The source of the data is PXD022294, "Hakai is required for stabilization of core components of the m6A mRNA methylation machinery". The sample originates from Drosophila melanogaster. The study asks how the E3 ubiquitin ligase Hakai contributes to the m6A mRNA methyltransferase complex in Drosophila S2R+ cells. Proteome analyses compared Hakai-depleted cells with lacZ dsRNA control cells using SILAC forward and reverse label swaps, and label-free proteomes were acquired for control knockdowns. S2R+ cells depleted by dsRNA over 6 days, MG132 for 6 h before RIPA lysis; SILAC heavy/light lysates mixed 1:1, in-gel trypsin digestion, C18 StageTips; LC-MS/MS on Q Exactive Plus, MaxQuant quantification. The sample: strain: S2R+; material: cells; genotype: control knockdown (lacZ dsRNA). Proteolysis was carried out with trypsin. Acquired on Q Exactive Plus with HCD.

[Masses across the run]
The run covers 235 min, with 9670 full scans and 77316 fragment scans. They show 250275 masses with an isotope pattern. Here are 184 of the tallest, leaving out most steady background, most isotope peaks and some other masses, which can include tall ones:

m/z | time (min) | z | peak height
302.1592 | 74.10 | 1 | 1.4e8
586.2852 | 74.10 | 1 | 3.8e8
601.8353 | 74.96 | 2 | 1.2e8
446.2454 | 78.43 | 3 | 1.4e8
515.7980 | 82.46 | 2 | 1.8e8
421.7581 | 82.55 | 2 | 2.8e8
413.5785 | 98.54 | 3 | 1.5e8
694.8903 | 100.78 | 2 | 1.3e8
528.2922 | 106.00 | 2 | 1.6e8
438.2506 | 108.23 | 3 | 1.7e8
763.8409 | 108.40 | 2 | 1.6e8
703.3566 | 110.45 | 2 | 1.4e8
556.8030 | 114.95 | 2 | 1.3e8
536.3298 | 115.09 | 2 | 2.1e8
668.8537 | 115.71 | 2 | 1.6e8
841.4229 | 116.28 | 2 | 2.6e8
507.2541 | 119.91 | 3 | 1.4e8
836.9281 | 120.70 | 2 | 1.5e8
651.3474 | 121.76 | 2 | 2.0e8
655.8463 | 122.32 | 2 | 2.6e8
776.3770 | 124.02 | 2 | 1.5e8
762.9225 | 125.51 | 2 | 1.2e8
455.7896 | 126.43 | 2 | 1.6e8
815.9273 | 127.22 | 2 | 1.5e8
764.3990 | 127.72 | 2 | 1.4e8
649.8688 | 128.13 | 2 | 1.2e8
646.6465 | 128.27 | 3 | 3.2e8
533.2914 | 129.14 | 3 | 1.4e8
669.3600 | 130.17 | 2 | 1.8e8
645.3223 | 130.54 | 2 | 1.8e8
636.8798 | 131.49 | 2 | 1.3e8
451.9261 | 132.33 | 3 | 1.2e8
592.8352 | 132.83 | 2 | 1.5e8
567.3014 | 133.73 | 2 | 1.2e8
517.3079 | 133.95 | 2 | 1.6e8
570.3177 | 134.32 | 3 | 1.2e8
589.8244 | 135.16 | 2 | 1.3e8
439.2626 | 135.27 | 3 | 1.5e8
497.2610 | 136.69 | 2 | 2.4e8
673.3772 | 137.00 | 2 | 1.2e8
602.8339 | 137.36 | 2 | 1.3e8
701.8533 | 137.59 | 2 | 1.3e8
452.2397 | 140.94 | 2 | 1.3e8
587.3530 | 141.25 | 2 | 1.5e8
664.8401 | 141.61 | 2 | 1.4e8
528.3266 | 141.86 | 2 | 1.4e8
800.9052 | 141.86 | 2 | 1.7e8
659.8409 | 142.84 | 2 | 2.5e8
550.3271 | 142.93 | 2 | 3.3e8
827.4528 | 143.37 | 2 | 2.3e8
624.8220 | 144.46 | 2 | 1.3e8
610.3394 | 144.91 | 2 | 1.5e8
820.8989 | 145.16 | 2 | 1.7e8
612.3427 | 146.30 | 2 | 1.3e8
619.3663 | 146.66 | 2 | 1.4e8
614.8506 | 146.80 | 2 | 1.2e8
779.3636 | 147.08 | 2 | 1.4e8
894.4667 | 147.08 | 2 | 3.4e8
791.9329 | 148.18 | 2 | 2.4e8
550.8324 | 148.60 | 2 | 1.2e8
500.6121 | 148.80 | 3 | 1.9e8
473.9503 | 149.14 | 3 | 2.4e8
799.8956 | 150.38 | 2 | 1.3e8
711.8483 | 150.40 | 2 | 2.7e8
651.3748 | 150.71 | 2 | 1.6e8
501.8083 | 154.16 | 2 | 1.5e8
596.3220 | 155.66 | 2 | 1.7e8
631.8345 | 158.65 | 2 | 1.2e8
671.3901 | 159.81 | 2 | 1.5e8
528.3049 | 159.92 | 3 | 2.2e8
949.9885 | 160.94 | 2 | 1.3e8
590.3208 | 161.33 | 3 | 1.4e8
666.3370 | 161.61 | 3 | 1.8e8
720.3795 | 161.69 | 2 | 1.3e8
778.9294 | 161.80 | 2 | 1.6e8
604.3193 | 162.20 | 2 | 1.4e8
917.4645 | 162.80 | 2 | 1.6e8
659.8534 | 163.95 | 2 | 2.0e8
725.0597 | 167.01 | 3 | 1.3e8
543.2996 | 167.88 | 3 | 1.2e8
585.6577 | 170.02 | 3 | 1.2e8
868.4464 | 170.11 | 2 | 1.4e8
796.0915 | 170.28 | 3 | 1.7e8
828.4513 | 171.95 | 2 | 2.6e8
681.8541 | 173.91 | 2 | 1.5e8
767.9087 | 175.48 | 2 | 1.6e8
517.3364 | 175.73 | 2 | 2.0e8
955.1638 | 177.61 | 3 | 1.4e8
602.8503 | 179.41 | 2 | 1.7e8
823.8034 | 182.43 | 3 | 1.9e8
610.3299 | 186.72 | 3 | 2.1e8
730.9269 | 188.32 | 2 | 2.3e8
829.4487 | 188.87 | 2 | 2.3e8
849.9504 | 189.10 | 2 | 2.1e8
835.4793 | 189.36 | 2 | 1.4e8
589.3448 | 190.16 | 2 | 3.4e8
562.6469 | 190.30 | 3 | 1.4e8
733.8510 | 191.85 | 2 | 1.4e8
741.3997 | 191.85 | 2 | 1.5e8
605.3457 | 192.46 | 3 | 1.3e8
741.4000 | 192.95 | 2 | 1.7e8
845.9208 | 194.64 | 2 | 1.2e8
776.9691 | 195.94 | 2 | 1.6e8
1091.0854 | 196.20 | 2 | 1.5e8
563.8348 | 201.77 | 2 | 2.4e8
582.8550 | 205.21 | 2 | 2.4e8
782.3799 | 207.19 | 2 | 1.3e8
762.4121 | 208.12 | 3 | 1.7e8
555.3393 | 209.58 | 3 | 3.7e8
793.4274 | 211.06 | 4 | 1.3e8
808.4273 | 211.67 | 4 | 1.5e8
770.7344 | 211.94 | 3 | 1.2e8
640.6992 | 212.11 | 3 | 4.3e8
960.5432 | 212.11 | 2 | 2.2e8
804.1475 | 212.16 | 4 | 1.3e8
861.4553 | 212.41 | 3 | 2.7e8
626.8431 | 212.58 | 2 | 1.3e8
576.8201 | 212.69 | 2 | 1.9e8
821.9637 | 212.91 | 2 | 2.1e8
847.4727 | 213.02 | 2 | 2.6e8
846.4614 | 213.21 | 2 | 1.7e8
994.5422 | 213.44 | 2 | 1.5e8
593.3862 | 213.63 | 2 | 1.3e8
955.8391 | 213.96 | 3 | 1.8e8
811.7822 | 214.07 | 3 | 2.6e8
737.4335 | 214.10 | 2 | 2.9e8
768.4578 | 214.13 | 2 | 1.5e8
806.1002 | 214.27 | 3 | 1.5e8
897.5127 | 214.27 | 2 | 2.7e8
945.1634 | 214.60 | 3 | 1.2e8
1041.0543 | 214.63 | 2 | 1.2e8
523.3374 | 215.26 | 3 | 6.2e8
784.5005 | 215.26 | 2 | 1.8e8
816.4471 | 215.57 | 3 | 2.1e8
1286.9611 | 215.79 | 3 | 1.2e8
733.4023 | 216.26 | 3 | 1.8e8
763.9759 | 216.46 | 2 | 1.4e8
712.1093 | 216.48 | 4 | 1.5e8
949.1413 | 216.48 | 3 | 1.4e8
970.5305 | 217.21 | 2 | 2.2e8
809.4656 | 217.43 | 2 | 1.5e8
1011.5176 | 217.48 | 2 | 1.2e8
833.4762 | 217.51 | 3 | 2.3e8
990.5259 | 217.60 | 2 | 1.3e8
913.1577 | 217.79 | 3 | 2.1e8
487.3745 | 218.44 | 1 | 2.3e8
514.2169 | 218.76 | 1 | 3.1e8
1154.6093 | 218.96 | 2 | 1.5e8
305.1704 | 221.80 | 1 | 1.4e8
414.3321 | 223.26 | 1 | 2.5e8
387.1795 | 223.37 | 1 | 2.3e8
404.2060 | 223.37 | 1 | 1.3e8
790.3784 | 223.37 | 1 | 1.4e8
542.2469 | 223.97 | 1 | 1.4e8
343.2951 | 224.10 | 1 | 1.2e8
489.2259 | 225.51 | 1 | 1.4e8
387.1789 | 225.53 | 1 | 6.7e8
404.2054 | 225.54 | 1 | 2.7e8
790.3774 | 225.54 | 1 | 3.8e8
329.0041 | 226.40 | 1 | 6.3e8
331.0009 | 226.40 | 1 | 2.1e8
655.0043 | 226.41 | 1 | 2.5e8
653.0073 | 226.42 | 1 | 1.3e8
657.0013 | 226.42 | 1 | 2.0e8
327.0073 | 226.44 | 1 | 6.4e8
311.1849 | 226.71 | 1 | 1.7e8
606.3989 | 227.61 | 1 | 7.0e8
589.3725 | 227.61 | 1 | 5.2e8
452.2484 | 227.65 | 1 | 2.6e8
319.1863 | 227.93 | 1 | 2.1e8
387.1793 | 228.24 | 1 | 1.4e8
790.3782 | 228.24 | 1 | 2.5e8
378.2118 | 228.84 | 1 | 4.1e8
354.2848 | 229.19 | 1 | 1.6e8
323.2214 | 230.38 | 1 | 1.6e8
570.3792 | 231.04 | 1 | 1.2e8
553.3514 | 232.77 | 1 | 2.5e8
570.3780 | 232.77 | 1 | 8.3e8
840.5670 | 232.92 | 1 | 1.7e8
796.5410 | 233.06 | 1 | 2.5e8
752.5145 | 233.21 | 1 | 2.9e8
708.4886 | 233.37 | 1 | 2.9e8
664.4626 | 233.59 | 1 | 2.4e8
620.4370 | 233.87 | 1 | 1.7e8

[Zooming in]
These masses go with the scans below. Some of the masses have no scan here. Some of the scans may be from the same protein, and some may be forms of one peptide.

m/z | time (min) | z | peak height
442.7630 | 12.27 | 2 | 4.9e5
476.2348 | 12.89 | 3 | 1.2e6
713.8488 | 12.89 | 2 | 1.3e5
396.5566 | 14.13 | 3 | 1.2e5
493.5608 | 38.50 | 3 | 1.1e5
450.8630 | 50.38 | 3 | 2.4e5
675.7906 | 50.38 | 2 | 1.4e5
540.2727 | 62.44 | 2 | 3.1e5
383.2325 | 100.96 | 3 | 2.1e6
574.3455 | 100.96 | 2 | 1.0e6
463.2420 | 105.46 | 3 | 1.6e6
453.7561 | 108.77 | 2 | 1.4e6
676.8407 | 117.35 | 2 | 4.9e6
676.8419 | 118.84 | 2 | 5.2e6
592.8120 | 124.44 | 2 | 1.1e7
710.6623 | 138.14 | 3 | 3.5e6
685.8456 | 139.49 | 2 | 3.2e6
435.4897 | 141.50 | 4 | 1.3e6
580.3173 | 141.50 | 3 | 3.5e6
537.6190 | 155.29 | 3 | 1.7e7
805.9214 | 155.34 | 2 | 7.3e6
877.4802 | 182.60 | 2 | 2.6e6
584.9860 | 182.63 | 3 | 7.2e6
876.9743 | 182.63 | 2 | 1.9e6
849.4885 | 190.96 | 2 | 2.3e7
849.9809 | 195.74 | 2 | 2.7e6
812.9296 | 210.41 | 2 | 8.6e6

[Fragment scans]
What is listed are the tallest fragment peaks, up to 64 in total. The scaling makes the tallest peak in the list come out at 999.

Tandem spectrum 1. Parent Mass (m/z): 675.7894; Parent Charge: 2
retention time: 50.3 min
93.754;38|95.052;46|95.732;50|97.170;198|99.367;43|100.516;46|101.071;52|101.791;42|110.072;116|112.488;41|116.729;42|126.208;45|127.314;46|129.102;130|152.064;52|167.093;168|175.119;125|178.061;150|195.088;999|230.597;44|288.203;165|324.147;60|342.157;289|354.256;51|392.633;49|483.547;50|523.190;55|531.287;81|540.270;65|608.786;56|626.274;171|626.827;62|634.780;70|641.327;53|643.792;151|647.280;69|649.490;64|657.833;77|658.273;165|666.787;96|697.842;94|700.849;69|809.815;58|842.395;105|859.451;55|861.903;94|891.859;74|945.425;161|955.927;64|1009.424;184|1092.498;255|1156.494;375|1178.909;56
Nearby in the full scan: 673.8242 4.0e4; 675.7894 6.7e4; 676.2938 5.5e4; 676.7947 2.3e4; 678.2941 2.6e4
Peak assignments:
175.119	y1
288.203	y2
531.287	y4
1009.424	y8
1156.494	y9
647.280	y10²⁺
195.088	b2
342.157	b3
945.425	y8-CH4SO
1092.498	y9-CH4SO
324.147	b3-H2O
523.190	b9-H2O²⁺
167.093	a2
643.792	precursor-CH4SO²⁺
666.787	precursor-H2O²⁺
110.072	imm(H)
Best candidate: GHFTDM[Oxidation]DNEIR
Estimated confidence: very strong
Protein: Transcription elongation factor SPT6 (Spt6, Q9W420)

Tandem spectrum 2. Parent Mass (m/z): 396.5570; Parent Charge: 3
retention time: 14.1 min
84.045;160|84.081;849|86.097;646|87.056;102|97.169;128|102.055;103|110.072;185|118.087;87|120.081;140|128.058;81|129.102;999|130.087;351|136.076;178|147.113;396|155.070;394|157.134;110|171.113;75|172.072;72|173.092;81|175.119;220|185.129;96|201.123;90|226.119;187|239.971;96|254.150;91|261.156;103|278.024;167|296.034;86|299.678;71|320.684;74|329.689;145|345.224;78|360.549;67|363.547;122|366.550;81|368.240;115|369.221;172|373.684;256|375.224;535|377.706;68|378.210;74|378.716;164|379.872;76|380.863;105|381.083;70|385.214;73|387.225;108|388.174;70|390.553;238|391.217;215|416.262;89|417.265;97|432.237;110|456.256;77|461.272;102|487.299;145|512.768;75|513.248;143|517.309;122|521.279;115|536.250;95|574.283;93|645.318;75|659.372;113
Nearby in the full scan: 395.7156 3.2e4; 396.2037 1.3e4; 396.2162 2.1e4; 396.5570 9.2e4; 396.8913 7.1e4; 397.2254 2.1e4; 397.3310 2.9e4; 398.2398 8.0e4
Peak assignments:
147.113	y1
261.156	y2
461.272	y4
659.372	y6
378.716	y7²⁺
432.237	b3
521.279	b9²⁺
129.102	y1-H2O
130.087	y1-NH3
368.240	b3-CH4SO
512.768	b9-NH3²⁺
375.224	precursor-CH4SO³⁺
390.553	precursor-H2O³⁺
84.081	imm(K-NH3)
87.056	imm(N)
Best candidate: M[Oxidation]RKPPTTVNK
Estimated confidence: moderate
Protein: Transcription elongation factor SPT6 (Spt6, Q9W420), if the peptide is right
Probably mixed in: GGGTTAAVR, charge 2, m/z 395.21; its peaks: b3 172.072, y1 175.119, y3 345.224, y4 416.262, y5 517.309

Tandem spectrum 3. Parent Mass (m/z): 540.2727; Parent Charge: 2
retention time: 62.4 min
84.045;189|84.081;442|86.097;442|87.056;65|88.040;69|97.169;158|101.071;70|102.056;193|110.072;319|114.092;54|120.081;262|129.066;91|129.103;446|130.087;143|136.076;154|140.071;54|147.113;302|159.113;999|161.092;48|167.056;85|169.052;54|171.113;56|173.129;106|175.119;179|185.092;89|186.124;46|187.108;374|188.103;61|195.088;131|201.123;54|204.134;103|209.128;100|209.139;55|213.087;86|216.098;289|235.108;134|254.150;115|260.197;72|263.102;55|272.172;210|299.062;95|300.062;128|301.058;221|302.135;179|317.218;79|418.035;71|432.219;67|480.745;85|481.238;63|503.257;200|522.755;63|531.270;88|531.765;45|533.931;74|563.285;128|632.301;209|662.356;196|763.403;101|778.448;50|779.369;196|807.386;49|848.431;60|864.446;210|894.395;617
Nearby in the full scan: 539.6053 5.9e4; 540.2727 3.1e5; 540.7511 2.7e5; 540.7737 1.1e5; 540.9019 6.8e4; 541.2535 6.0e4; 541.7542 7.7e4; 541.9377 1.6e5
Peak assignments: nothing assigned
Best candidate: no reliable match
Seems to contain ions of: SVDFEAQER, charge 2, m/z 540.75; its peaks: y1 175.119, b2 187.108, b3 302.135, y3 432.219, y4 503.257, y5 632.301, y6 779.369, y7 894.395

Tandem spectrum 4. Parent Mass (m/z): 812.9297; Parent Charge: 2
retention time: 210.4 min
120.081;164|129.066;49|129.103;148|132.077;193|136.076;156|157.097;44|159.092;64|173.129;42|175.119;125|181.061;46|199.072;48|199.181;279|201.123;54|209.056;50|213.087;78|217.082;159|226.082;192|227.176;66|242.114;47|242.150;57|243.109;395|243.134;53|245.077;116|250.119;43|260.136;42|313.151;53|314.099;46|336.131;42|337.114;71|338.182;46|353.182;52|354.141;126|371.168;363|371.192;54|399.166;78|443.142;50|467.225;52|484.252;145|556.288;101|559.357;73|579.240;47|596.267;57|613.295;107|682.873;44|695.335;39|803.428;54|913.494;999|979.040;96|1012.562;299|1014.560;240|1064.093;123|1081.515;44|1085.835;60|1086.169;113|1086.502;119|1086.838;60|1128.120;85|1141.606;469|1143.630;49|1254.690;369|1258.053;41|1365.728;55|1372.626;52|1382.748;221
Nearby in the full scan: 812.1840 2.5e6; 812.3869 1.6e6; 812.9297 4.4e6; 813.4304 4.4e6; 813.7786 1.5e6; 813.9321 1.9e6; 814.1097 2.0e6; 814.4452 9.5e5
Peak assignments:
175.119	y1
338.182	y2
556.288	y4
913.494	y7
1012.562	y8
1141.606	y9
1254.690	y10
1382.748	y11
243.109	b2
371.168	b3
484.252	b4
613.295	b5
1365.728	y11-NH3
682.873	y11-H2O²⁺
226.082	b2-NH3
354.141	b3-NH3
467.225	b4-NH3
596.267	b5-NH3
695.335	b6-NH3
242.150	int(QL)
243.134	int(LE)
353.182	int(QLE-H2O)
371.192	int(QLE)
120.081	imm(F)
136.076	imm(Y)
Best candidate: NQQLEVPFIAFYR
Estimated confidence: very strong
Protein: Transcription elongation factor SPT6 (Spt6, Q9W420)

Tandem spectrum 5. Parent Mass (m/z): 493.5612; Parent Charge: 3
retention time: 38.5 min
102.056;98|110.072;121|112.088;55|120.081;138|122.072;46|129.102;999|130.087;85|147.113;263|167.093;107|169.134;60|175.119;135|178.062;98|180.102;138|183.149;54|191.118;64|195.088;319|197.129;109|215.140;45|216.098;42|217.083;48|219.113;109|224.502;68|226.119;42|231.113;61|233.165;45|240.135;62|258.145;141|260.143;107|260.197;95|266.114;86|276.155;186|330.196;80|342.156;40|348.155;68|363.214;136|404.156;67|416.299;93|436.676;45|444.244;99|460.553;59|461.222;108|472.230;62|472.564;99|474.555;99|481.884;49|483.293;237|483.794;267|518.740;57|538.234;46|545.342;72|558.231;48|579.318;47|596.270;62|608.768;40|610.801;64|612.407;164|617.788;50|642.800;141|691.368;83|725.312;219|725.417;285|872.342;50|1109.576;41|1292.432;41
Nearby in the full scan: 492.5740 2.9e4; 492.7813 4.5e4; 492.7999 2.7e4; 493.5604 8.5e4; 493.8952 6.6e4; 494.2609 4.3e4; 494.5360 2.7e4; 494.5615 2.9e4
Relative to scan 1, the neutral mass is about 128.10 Da heavier. Shared peaks include that scan's b2 and b3. Shifted by that mass: scan 1's y2 to 416.299 (y3 here).
Peak assignments:
147.113	y1
416.299	y3
545.342	y4
330.196	y5²⁺
461.222	y7²⁺
518.740	y8²⁺
642.800	y10²⁺
474.555	y11³⁺
195.088	b2
342.156	b3
558.231	b5
129.102	y1-H2O
130.087	y1-NH3
610.801	y10-CH4SO²⁺
167.093	a2
472.230	precursor-CH4SO³⁺
102.056	imm(E)
110.072	imm(H)
112.088	imm(R-NH3)
120.081	imm(F)
472.564	precursor-CH4SO³⁺ iso1
Best candidate: GHFTDM[Oxidation]DNEIRK
Estimated confidence: very strong
Protein: Transcription elongation factor SPT6 (Spt6, Q9W420)

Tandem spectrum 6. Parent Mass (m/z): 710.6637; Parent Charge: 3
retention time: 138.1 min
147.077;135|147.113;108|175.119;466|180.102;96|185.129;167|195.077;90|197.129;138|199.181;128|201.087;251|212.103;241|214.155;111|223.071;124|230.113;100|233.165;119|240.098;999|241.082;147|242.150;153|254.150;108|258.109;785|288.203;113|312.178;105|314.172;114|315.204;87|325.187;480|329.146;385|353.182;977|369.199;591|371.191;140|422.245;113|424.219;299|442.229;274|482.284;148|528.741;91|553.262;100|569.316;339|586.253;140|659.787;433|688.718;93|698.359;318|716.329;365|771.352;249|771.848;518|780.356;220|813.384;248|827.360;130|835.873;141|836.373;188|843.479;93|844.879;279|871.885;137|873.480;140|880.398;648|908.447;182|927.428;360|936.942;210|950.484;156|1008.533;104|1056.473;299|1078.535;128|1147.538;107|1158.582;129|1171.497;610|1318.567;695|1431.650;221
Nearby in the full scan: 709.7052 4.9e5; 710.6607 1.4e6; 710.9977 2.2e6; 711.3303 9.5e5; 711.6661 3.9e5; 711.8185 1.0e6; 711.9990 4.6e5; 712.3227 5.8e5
Peak assignments:
175.119	y1
312.178	y2
369.199	y3
482.284	y4
569.316	y5
698.359	y6
813.384	y7
927.428	y8
1056.473	y9
528.741	y9²⁺
1171.497	y10
586.253	y10²⁺
1318.567	y11
659.787	y11²⁺
1431.650	y12
716.329	y12²⁺
780.356	y13²⁺
844.879	y14²⁺
880.398	y15²⁺
936.942	y16²⁺
258.109	b2
371.191	b3
442.229	b4
771.352	y13-H2O²⁺
771.848	y13-NH3²⁺
835.873	y14-H2O²⁺
836.373	y14-NH3²⁺
871.885	y15-NH3²⁺
240.098	b2-H2O
241.082	b2-NH3
353.182	b3-H2O
424.219	b4-H2O
553.262	b5-H2O
230.113	a2
185.129	int(IA)
201.087	int(AE)
214.155	int(QI-CO)
242.150	int(QI)
314.172	int(IAE)
329.146	int(AEQ)
Best candidate: EQIAEQLFDENDESIGHR
Estimated confidence: very strong
Protein: Transcription elongation factor SPT6 (Spt6, Q9W420)

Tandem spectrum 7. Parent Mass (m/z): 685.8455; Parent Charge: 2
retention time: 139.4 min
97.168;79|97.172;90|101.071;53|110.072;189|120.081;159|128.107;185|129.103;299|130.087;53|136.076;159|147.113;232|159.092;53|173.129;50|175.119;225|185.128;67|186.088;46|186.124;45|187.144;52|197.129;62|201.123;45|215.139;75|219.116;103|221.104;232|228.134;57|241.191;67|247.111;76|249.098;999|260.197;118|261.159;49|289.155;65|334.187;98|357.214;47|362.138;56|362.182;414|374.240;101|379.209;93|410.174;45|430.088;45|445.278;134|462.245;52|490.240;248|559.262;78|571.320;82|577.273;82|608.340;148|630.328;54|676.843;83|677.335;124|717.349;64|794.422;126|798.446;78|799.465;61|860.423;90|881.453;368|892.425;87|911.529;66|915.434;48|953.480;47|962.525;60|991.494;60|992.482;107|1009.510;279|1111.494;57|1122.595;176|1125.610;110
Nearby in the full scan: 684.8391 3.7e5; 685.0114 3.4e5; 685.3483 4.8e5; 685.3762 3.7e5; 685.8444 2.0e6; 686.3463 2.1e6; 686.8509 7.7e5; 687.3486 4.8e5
Peak assignments:
147.113	y1
260.197	y2
374.240	y3
445.278	y4
608.340	y5
794.422	y6
881.453	y7
1009.510	y8
1122.595	y9
630.328	y10²⁺
249.098	b2
362.182	b3
490.240	b4
577.273	b5
1111.494	b9
129.103	y1-H2O
130.087	y1-NH3
357.214	y3-NH3
991.494	y8-H2O
992.482	y8-NH3
559.262	b5-H2O
221.104	a2
334.187	a3
462.245	a4
676.843	precursor-H2O²⁺
677.335	precursor-NH3²⁺
186.088	int(AN)
228.134	int(NL)
379.209	int(HLQ)
101.071	imm(Q)
110.072	imm(H)
136.076	imm(Y)
159.092	imm(W)
Best candidate: [Gln->pyro-Glu]-QHLQSWYANLK
Estimated confidence: very strong
Protein: GH02075p (Tspo, Q9VPR1)

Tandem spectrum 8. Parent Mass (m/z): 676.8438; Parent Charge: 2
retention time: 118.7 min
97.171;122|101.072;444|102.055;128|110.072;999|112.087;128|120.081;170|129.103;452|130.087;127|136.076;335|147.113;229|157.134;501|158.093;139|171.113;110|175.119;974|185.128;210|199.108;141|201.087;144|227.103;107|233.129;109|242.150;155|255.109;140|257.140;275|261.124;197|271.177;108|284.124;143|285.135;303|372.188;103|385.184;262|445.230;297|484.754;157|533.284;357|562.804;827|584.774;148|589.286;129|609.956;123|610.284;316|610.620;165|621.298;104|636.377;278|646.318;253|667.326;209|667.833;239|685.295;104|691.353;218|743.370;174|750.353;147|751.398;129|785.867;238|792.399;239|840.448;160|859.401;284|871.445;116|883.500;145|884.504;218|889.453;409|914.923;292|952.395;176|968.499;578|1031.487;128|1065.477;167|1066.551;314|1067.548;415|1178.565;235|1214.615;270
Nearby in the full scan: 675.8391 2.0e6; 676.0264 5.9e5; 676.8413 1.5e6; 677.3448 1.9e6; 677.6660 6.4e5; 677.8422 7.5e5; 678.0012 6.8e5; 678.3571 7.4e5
Peak assignments:
175.119	y1
871.445	y7
968.499	y8
484.754	y8²⁺
562.804	y9²⁺
385.184	b3
952.395	b8
1065.477	b9
1178.565	b10
158.093	y1-NH3
271.177	y2-NH3
201.087	a2
667.833	precursor-H2O²⁺
112.087	imm(R-NH3)
Best candidate: [Acetyl]-ADRPC[Nethylmaleimide]AGNILR
Estimated confidence: very strong
Protein: GH02075p (Tspo, Q9VPR1)

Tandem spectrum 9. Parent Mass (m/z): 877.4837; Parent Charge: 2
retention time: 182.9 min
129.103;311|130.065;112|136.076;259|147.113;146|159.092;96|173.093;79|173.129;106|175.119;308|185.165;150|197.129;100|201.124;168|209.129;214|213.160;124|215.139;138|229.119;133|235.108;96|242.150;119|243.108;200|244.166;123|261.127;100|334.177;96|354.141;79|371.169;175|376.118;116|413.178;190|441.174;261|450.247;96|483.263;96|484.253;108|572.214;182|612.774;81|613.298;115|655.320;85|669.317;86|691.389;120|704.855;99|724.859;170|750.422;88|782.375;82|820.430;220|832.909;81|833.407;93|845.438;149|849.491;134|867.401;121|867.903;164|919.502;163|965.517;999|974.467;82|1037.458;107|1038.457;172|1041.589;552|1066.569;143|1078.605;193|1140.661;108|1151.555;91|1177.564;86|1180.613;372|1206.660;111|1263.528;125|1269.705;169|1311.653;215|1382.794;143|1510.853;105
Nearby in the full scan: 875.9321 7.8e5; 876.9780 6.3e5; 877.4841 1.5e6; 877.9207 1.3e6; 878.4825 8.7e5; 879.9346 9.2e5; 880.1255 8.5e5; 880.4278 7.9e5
Peak assignments:
147.113	y1
1041.589	y8
1140.661	y9
1269.705	y10
1382.794	y11
1510.853	y12
243.108	b2
371.169	b3
484.253	b4
613.298	b5
129.103	y1-H2O
354.141	b3-NH3
136.076	imm(Y)
Best candidate: NQQLEVPFIAFYRK with an M+1 precursor
Estimated confidence: moderate
Protein: Transcription elongation factor SPT6 (Spt6, Q9W420), if the peptide is right

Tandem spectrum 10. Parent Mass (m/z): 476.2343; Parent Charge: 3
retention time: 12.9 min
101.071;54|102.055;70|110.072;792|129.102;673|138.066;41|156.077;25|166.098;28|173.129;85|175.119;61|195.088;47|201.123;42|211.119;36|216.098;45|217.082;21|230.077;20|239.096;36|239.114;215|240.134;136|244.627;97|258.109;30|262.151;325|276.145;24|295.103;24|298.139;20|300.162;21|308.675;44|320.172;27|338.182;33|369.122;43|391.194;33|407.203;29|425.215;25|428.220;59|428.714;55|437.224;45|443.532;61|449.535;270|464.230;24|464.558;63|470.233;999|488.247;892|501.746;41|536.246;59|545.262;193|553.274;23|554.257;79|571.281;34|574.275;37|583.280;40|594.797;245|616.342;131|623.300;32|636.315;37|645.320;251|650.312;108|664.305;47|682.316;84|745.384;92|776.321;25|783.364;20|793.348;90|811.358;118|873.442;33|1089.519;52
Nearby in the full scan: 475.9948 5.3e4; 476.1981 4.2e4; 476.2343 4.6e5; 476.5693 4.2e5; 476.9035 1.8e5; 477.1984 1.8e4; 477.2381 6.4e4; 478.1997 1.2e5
Peak assignments:
175.119	y1
262.151	y2
391.194	y3
488.247	y4
244.627	y4²⁺
616.342	y5
308.675	y5²⁺
745.384	y6
873.442	y7
437.224	y7²⁺
501.746	y8²⁺
1089.519	y9
545.262	y9²⁺
594.797	y10²⁺
645.320	y11²⁺
239.114	b2
338.182	b3
425.215	b4
554.257	b5
682.316	b6
811.358	b7
470.233	b8²⁺
583.280	b10²⁺
300.162	y5-NH3²⁺
428.220	y7-H2O²⁺
428.714	y7-NH3²⁺
636.315	y11-H2O²⁺
320.172	b3-H2O
407.203	b4-H2O
536.246	b5-H2O
664.305	b6-H2O
793.348	b7-H2O
574.275	b10-H2O²⁺
211.119	a2
783.364	a7
173.129	int(TV-CO)
201.123	int(TV)
217.082	int(SE)
258.109	int(EQ)
101.071	imm(Q)
102.055	imm(E)
110.072	imm(H)
Best candidate: HTVSEQEKPESR
Estimated confidence: very strong
Protein: Transcription elongation factor SPT6 (Spt6, Q9W420)

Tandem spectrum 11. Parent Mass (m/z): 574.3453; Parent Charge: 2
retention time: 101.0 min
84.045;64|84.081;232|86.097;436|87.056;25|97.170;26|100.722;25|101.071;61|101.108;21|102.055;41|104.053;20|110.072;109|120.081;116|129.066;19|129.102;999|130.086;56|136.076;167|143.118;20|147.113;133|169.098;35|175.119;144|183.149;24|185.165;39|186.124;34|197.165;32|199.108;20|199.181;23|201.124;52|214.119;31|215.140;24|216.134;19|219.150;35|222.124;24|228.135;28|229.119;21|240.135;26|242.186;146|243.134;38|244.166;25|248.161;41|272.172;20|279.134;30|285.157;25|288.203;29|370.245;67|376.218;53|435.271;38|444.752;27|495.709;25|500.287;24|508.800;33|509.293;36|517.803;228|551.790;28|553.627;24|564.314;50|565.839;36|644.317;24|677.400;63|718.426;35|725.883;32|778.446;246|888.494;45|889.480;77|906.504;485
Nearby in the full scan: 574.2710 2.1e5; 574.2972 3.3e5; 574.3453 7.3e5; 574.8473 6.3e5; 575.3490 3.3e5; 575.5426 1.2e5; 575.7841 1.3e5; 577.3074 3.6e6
Peak assignments:
175.119	y1
288.203	y2
435.271	y3
564.314	y4
677.400	y5
778.446	y6
906.504	y7
517.803	y8²⁺
242.186	b2
370.245	b3
888.494	y7-H2O
889.480	y7-NH3
444.752	y7-H2O²⁺
508.800	y8-H2O²⁺
509.293	y8-NH3²⁺
215.140	int(TL)
243.134	int(LE)
84.045	imm(E-H2O)
84.081	imm(K-NH3)
86.097	imm(L/I)
101.071	imm(Q)
101.108	imm(K)
102.055	imm(E)
120.081	imm(F)
Best candidate: IKQTLEFIR
Estimated confidence: very strong
Protein: Transcription elongation factor SPT6 (Spt6, Q9W420)

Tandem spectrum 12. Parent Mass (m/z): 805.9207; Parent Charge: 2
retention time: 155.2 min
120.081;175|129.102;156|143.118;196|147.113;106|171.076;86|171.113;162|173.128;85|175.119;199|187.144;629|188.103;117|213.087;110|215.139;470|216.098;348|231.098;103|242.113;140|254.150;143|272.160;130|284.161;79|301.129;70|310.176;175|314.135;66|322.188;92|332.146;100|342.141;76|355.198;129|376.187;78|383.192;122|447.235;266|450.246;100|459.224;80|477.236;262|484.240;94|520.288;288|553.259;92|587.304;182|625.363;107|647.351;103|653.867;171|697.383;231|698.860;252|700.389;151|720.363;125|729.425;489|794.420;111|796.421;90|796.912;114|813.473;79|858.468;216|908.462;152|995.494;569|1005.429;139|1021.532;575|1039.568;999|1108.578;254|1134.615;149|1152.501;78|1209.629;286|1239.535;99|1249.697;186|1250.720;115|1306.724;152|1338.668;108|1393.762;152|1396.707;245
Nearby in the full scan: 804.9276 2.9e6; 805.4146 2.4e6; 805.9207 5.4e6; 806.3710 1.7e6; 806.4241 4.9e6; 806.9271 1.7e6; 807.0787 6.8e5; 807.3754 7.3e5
Peak assignments:
175.119	y1
729.425	y6
858.468	y7
1021.532	y8
1134.615	y9
1396.707	y11
698.860	y11²⁺
215.139	b2
477.236	b4
459.224	b4-H2O
187.144	a2
796.912	precursor-H2O²⁺
314.135	int(EPS)
376.187	int(IFD)
120.081	imm(F)
Best candidate: TIFDIYEPSELKR
Estimated confidence: strong
Protein: Transcription elongation factor SPT6 (Spt6, Q9W420)
Probably mixed in: GLTETLSNFSIHYK, charge 2, m/z 805.41; its peaks: y1 147.113, b2 171.113, b3 272.160, y2 310.176, y3 447.235, y5 647.351, y6 794.420, y7 908.462, y8 995.494, y9 1108.578, y10 1209.629, y11 1338.668

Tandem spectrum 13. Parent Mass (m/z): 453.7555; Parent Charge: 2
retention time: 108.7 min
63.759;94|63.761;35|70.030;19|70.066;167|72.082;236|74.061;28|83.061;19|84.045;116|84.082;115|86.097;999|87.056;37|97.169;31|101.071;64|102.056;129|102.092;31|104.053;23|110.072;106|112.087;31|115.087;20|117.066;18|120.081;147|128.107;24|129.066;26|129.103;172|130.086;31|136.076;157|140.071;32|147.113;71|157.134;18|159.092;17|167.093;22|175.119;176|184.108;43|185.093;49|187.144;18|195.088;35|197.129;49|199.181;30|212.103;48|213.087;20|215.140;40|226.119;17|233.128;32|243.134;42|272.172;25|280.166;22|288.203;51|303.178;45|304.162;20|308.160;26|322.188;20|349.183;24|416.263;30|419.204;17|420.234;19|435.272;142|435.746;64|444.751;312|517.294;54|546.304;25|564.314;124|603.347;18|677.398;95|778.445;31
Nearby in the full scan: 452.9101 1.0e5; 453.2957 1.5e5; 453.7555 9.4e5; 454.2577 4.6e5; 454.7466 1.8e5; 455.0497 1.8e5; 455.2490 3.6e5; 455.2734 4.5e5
Relative to scan 11, the neutral mass is about 241.18 Da lighter. Shared peaks include scan 11's y1, y2, y3, y4, y5 and y6.
Peak assignments:
175.119	y1
288.203	y2
435.272	y3
564.314	y4
677.398	y5
778.445	y6
546.304	y4-H2O
212.103	b2-H2O
213.087	b2-NH3
101.071	a1
444.751	precursor-H2O²⁺
187.144	int(TL-CO)
197.129	int(TL-H2O)
215.140	int(TL)
243.134	int(LE)
74.061	imm(T)
84.045	imm(E-H2O)
86.097	imm(L/I)
102.056	imm(E)
112.087	imm(R-NH3)
120.081	imm(F)
Best candidate: QTLEFIR
Estimated confidence: very strong
Protein: Transcription elongation factor SPT6 (Spt6, Q9W420)

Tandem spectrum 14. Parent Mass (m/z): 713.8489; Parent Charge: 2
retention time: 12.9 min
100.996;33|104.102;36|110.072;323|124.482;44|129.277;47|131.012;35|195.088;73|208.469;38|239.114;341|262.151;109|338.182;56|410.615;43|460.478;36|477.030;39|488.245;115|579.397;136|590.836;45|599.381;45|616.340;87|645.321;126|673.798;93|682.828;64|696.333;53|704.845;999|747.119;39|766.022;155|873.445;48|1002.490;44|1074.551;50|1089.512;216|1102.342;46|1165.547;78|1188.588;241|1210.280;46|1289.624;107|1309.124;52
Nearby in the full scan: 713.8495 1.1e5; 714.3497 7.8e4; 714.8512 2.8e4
Same neutral mass as scan 10, in a different charge state and at about the same time. The peaks in common include that scan's b2, b3, y2, y4, y5, y7, y9 and y11²⁺.
Peak assignments:
262.151	y2
488.245	y4
616.340	y5
873.445	y7
1002.490	y8
1089.512	y9
1188.588	y10
1289.624	y11
645.321	y11²⁺
239.114	b2
338.182	b3
1165.547	b10
704.845	precursor-H2O²⁺
110.072	imm(H)
Best candidate: HTVSEQEKPESR
Estimated confidence: very strong
Protein: Transcription elongation factor SPT6 (Spt6, Q9W420)

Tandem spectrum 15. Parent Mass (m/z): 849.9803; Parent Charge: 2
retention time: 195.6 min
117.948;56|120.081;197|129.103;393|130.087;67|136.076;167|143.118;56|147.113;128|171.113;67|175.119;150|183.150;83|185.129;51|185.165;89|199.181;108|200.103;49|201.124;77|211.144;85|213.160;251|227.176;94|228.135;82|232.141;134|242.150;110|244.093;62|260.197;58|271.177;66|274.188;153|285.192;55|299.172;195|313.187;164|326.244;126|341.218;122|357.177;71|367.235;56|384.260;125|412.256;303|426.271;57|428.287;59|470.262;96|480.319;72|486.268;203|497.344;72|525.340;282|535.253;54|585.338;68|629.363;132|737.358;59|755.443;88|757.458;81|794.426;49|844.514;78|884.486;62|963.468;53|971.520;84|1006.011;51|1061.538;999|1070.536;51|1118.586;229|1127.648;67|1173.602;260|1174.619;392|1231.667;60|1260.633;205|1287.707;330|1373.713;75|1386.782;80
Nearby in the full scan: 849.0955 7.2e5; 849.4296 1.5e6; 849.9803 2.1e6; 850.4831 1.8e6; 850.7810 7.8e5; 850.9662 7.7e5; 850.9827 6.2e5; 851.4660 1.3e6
Peak assignments:
175.119	y1
232.141	y2
737.358	y7
1061.538	y10
1174.619	y11
1287.707	y12
1386.782	y13
185.129	b2
242.150	b3
313.187	b4
412.256	b5
525.340	b6
285.192	a4
384.260	a5
497.344	a6
200.103	int(AGA)
228.135	int(GAV)
299.172	int(AGAV)
326.244	int(VIL)
341.218	int(GAVI)
136.076	imm(Y)
Best candidate: IAGAVILPNLGGIYN[Deamidated]GR
Estimated confidence: strong
Protein: GH02075p (Tspo, Q9VPR1)

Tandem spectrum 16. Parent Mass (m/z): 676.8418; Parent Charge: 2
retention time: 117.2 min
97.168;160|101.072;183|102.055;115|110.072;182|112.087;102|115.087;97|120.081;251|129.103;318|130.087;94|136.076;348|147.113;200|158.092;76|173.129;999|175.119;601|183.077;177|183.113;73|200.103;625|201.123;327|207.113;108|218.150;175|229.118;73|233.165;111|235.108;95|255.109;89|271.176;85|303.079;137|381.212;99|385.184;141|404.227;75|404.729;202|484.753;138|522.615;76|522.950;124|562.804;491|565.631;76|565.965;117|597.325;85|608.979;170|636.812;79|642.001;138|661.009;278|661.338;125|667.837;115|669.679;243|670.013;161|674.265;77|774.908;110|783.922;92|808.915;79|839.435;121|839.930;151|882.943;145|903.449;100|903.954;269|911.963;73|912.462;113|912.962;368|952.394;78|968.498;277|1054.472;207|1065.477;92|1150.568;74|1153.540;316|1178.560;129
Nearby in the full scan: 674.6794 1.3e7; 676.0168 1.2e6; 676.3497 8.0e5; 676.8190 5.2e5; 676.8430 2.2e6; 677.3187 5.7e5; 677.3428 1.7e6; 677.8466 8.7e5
The same precursor as scan 8. The peaks in common include scan 8's b3, b8, b9, b10, y1, y8, y8²⁺ and y9²⁺.
Peak assignments:
175.119	y1
968.498	y8
484.753	y8²⁺
562.804	y9²⁺
385.184	b3
952.394	b8
1065.477	b9
1178.560	b10
158.092	y1-NH3
271.176	y2-NH3
1150.568	a10
667.837	precursor-H2O²⁺
112.087	imm(R-NH3)
Best candidate: [Acetyl]-ADRPC[Nethylmaleimide]AGNILR
Estimated confidence: very strong
Protein: GH02075p (Tspo, Q9VPR1)

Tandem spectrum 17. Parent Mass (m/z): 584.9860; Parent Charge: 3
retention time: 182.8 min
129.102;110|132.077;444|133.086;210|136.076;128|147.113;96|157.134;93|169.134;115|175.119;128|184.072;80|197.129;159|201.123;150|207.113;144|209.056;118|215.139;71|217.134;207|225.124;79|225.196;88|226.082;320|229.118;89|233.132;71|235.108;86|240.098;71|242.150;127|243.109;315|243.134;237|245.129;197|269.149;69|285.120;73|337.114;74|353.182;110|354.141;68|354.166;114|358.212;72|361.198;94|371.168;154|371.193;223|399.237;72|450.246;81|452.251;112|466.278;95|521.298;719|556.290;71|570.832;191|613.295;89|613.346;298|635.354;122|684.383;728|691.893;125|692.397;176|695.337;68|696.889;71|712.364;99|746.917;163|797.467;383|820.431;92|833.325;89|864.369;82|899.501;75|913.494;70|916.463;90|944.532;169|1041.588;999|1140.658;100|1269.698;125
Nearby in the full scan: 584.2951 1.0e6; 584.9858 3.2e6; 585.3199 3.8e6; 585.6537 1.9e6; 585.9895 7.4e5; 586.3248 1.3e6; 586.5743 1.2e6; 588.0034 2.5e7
Against scan 4, this peptide measures about 128.09 Da heavier. Shared peaks include scan 4's b2, b3 and b5. Shifted by that mass: that scan's y2 to 466.278 (y3 here), y4 to 684.383 (y5 here), y7 to 1041.588 (y8 here), y8 to 1140.658 (y9 here), y9 to 1269.698 (y10 here).
Peak assignments:
147.113	y1
466.278	y3
613.346	y4
684.383	y5
797.467	y6
399.237	y6²⁺
944.532	y7
1041.588	y8
521.298	y8²⁺
1140.658	y9
570.832	y9²⁺
1269.698	y10
635.354	y10²⁺
691.893	y11²⁺
243.109	b2
371.168	b3
613.295	b5
712.364	b6
129.102	y1-H2O
746.917	y12-H2O²⁺
226.082	b2-NH3
354.141	b3-NH3
695.337	b6-NH3
169.134	int(VP-CO)
197.129	int(VP)
201.123	int(EV-CO)
215.139	int(LE-CO)
217.134	int(PF-CO)
225.124	int(LE-H2O)
229.118	int(EV)
242.150	int(QL)
243.134	int(LE)
245.129	int(PF)
353.182	int(QLE-H2O)
358.212	int(PFI)
371.193	int(QLE)
136.076	imm(Y)
692.397	y11²⁺ iso1
Best candidate: NQQLEVPFIAFYRK
Estimated confidence: very strong
Protein: Transcription elongation factor SPT6 (Spt6, Q9W420)

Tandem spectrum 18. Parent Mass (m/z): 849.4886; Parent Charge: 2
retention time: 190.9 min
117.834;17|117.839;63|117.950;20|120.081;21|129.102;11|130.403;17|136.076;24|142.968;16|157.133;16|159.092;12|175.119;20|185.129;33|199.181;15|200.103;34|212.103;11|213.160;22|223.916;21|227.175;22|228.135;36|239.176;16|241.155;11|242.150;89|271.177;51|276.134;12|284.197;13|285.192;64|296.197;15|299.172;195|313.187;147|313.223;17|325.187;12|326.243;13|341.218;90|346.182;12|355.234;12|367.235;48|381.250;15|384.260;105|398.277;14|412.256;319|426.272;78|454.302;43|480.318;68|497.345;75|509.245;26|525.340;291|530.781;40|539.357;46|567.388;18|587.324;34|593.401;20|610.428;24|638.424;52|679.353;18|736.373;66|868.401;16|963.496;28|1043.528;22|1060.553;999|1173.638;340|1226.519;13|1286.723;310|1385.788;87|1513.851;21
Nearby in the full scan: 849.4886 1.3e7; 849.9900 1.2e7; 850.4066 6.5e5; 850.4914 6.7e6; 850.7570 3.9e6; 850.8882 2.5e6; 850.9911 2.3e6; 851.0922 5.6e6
Relative to scan 15, the neutral mass is about 0.98 Da lighter. Shared peaks include that scan's b2, b3, b4, b5, b6 and y1. Moved by the same mass: scan 15's y7 to 736.373, y10 to 1060.553, y11 to 1173.638, y12 to 1286.723, y13 to 1385.788.
Peak assignments:
175.119	y1
346.182	y3
509.245	y4
679.353	y6
736.373	y7
963.496	y9
1060.553	y10
530.781	y10²⁺
1173.638	y11
587.324	y11²⁺
1286.723	y12
1385.788	y13
1513.851	y15
185.129	b2
242.150	b3
313.187	b4
412.256	b5
525.340	b6
638.424	b7
1043.528	y10-NH3
157.133	a2
285.192	a4
384.260	a5
497.345	a6
610.428	a7
199.181	int(IL-CO)
200.103	int(AGA)
212.103	int(PN)
213.160	int(VI)
227.175	int(IL)
228.135	int(NL)
284.197	int(AVI)
299.172	int(AGAV)
325.187	int(LPN)
326.243	int(VIL)
341.218	int(GAVI)
136.076	imm(Y)
Best candidate: IAGAVILPNLGGIYNGR
Estimated confidence: very strong
Protein: GH02075p (Tspo, Q9VPR1)

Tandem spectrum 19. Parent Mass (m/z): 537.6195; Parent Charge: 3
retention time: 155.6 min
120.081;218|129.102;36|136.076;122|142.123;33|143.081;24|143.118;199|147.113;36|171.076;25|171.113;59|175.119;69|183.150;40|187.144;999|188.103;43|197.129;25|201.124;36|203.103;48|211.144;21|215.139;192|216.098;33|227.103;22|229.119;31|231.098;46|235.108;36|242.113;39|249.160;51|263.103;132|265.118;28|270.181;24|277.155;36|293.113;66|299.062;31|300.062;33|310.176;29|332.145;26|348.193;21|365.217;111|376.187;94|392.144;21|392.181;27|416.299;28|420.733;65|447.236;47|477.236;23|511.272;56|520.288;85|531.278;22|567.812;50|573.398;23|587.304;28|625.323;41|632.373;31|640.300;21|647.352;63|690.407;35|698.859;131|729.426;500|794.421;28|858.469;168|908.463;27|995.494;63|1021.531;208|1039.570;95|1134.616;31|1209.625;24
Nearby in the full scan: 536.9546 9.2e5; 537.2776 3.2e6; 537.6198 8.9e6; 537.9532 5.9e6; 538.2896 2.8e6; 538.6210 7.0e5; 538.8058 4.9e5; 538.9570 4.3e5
Same neutral mass as scan 12, at another charge and at about the same time. Recurring here: scan 12's b2, b4, y1, y6, y7, y8, y9 and y11²⁺.
Peak assignments:
175.119	y1
416.299	y3
632.373	y5
729.426	y6
365.217	y6²⁺
858.469	y7
1021.531	y8
511.272	y8²⁺
1134.616	y9
567.812	y9²⁺
625.323	y10²⁺
698.859	y11²⁺
215.139	b2
477.236	b4
420.733	y7-H2O²⁺
197.129	b2-H2O
187.144	a2
201.124	int(DI-CO)
227.103	int(EP)
229.119	int(DI)
235.108	int(FD-CO)
249.160	int(IY-CO)
263.103	int(FD)
265.118	int(YE-CO)
277.155	int(IY)
293.113	int(YE)
376.187	int(IFD)
392.181	int(DIY)
120.081	imm(F)
136.076	imm(Y)
Best candidate: TIFDIYEPSELKR
Estimated confidence: very strong
Protein: Transcription elongation factor SPT6 (Spt6, Q9W420)

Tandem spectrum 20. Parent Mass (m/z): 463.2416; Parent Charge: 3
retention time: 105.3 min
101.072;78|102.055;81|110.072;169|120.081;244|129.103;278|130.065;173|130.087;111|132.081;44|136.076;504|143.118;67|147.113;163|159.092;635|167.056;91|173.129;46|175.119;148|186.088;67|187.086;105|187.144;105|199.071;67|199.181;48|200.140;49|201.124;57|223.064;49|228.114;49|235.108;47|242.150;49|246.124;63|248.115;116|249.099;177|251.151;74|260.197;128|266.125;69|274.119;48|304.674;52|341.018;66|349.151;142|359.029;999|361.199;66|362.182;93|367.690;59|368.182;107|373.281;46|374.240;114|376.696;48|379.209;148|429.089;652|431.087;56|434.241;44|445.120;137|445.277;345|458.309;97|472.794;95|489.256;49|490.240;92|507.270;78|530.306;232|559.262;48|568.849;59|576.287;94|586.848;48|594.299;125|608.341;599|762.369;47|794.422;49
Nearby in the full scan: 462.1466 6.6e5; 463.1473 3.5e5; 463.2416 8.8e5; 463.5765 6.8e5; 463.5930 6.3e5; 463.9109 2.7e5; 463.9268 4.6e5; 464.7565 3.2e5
Relative to scan 7, this peptide measures about 17.03 Da heavier. Recurring here: scan 7's y1, y2, y3, y4, y5 and y6. Moved by the same mass: that scan's b2 to 266.125, b3 to 379.209, b4 to 507.270, b5 to 594.299.
Peak assignments:
147.113	y1
260.197	y2
374.240	y3
445.277	y4
608.341	y5
304.674	y5²⁺
794.422	y6
266.125	b2
379.209	b3
507.270	b4
594.299	b5
129.103	y1-H2O
130.087	y1-NH3
248.115	b2-H2O
249.099	b2-NH3
361.199	b3-H2O
362.182	b3-NH3
489.256	b4-H2O
490.240	b4-NH3
576.287	b5-H2O
762.369	b6-H2O
101.072	a1
186.088	int(AN)
235.108	int(YA)
242.150	int(LQ)
246.124	int(SW-CO)
251.151	int(HL)
274.119	int(SW)
349.151	int(YAN)
110.072	imm(H)
136.076	imm(Y)
159.092	imm(W)
Best candidate: QHLQSWYANLK
Estimated confidence: very strong
Protein: GH02075p (Tspo, Q9VPR1)

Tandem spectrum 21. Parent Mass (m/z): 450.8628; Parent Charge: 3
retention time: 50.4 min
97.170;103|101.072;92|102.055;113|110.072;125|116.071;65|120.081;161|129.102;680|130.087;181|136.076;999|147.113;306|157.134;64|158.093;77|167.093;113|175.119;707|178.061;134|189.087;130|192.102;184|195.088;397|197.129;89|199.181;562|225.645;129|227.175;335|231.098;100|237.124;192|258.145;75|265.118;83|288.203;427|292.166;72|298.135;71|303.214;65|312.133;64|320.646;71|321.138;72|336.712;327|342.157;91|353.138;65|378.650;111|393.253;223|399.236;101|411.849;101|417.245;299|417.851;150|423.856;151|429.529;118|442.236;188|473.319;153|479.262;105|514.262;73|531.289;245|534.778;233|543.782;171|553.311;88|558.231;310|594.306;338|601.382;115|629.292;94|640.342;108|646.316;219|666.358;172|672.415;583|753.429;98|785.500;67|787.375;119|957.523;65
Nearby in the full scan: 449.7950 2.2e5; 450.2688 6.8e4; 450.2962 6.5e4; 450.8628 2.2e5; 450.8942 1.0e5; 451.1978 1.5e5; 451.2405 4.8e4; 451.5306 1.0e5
Same neutral mass as scan 1, at another charge and at about the same time. Shared peaks include scan 1's b2, b3, y1, y2 and y4.
Peak assignments:
175.119	y1
288.203	y2
417.245	y3
531.289	y4
646.316	y5
195.088	b2
342.157	b3
558.231	b5
353.138	b6²⁺
158.093	y1-NH3
399.236	y3-H2O
514.262	y4-NH3
629.292	y5-NH3
167.093	a2
429.529	precursor-CH4SO³⁺
102.055	imm(E)
110.072	imm(H)
120.081	imm(F)
Best candidate: GHFTDM[Oxidation]DNEIR
Estimated confidence: very strong
Protein: Transcription elongation factor SPT6 (Spt6, Q9W420)

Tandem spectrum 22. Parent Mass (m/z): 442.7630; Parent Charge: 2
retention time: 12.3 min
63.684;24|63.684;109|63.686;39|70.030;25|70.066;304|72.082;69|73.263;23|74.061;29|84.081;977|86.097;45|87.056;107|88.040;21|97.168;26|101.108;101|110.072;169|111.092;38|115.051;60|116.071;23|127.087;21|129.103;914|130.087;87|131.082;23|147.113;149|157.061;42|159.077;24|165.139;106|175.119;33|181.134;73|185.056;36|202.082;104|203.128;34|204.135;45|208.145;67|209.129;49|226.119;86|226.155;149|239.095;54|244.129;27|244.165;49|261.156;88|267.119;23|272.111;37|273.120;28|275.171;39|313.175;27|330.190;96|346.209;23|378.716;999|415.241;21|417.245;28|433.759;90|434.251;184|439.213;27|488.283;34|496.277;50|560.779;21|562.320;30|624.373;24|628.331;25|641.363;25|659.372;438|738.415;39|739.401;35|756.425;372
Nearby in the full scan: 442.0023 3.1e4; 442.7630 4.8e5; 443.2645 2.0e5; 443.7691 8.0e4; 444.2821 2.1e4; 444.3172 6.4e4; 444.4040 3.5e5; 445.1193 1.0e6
Peak assignments:
147.113	y1
261.156	y2
562.320	y5
659.372	y6
330.190	y6²⁺
756.425	y7
378.716	y7²⁺
226.155	b2
624.373	b6
738.415	b7
129.103	y1-H2O
130.087	y1-NH3
244.129	y2-NH3
641.363	y6-H2O
739.401	y7-NH3
208.145	b2-H2O
209.129	b2-NH3
101.108	a1
433.759	precursor-H2O²⁺
434.251	precursor-NH3²⁺
496.277	int(PPTTV)
70.066	imm(P)
72.082	imm(V)
74.061	imm(T)
84.081	imm(K-NH3)
87.056	imm(N)
Best candidate: KPPTTVNK
Estimated confidence: very strong
Protein: Transcription elongation factor SPT6 (Spt6, Q9W420)

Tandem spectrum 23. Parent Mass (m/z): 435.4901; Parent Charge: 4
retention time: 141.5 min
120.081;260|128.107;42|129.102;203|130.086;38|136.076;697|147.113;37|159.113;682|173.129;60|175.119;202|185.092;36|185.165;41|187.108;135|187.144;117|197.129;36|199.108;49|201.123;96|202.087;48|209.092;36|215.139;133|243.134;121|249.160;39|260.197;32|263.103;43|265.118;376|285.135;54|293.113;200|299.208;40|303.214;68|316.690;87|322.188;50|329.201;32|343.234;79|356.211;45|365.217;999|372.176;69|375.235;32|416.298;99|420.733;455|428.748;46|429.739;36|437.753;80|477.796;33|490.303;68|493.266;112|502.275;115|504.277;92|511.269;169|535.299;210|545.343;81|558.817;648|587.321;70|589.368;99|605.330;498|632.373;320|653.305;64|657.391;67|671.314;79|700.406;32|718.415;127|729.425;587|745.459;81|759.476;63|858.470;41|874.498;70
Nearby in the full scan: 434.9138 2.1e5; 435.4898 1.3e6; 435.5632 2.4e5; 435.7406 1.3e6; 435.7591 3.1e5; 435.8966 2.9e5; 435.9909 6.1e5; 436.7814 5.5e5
Relative to scan 19, the neutral mass is about 128.09 Da heavier. The peaks in common include that scan's y1, y3, y5, y6, y6²⁺, y7 and y8²⁺. Moved by the same mass: scan 19's b2 to 343.234 (b3 here), b4 to 605.330 (b5 here).
Peak assignments:
175.119	y1
303.214	y2
416.298	y3
545.343	y4
632.373	y5
316.690	y5²⁺
729.425	y6
365.217	y6²⁺
858.470	y7
429.739	y7²⁺
511.269	y8²⁺
343.234	b3
490.303	b4
605.330	b5
718.415	b6
356.211	y6-H2O²⁺
420.733	y7-H2O²⁺
587.321	b5-H2O
700.406	b6-H2O
185.092	int(PS)
187.144	int(TI-CO)
197.129	int(TI-H2O)
215.139	int(TI)
243.134	int(EL)
263.103	int(FD)
265.118	int(YE-CO)
293.113	int(YE)
120.081	imm(F)
136.076	imm(Y)
Best candidate: KTIFDIYEPSELKR
Estimated confidence: very strong
Protein: Transcription elongation factor SPT6 (Spt6, Q9W420)
Probably mixed in: SVLEELKEISR, charge 3, m/z 434.91; its peaks: b2 187.108, y3 375.235, y4 504.277, y6 745.459, y7 874.498

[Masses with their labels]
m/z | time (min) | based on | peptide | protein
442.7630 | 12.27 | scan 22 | KPPTTVNK | Spt6
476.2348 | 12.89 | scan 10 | HTVSEQEKPESR | Spt6
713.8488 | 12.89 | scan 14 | HTVSEQEKPESR | Spt6
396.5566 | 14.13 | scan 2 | M[Oxidation]RKPPTTVNK (uncertain) | Spt6, if the peptide is right
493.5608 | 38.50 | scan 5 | GHFTDM[Oxidation]DNEIRK | Spt6
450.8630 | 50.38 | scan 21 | GHFTDM[Oxidation]DNEIR | Spt6
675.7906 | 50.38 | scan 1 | GHFTDM[Oxidation]DNEIR | Spt6
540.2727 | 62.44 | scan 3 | not assigned | -
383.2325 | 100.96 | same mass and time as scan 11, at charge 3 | IKQTLEFIR | Spt6
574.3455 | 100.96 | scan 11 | IKQTLEFIR | Spt6
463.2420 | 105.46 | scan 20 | QHLQSWYANLK | Tspo
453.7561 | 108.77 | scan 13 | QTLEFIR | Spt6
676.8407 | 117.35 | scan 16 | [Acetyl]-ADRPC[Nethylmaleimide]AGNILR | Tspo
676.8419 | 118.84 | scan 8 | [Acetyl]-ADRPC[Nethylmaleimide]AGNILR | Tspo
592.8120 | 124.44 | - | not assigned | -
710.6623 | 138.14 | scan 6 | EQIAEQLFDENDESIGHR | Spt6
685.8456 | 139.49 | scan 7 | [Gln->pyro-Glu]-QHLQSWYANLK | Tspo
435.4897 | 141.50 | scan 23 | KTIFDIYEPSELKR | Spt6
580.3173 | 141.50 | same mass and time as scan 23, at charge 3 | KTIFDIYEPSELKR | Spt6
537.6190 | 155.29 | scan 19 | TIFDIYEPSELKR | Spt6
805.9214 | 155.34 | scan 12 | TIFDIYEPSELKR | Spt6
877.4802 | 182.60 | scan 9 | NQQLEVPFIAFYRK with an M+1 precursor (uncertain) | Spt6, if the peptide is right
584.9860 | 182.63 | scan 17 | NQQLEVPFIAFYRK | Spt6
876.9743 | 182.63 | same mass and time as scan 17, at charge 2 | NQQLEVPFIAFYRK | Spt6
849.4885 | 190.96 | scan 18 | IAGAVILPNLGGIYNGR | Tspo
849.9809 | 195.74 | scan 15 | IAGAVILPNLGGIYN[Deamidated]GR | Tspo
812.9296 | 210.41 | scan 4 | NQQLEVPFIAFYR | Spt6

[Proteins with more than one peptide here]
- Scans 1, 4, 5, 6, 10, 11, 12, 13, 14, 17, 19, 21, 22 and 23: 11 peptides of Transcription elongation factor SPT6 (Spt6, Q9W420). These scans cover residues 138-155, 261-286, 325-336 and 341-371 of its 1831 residues. Scans 2 and 9 may belong here too.
- Scans 7, 8, 15, 16, 18 and 20: 3 peptides of GH02075p (Tspo, Q9VPR1). These scans cover residues 2-29 and 33-43 of its 185 residues.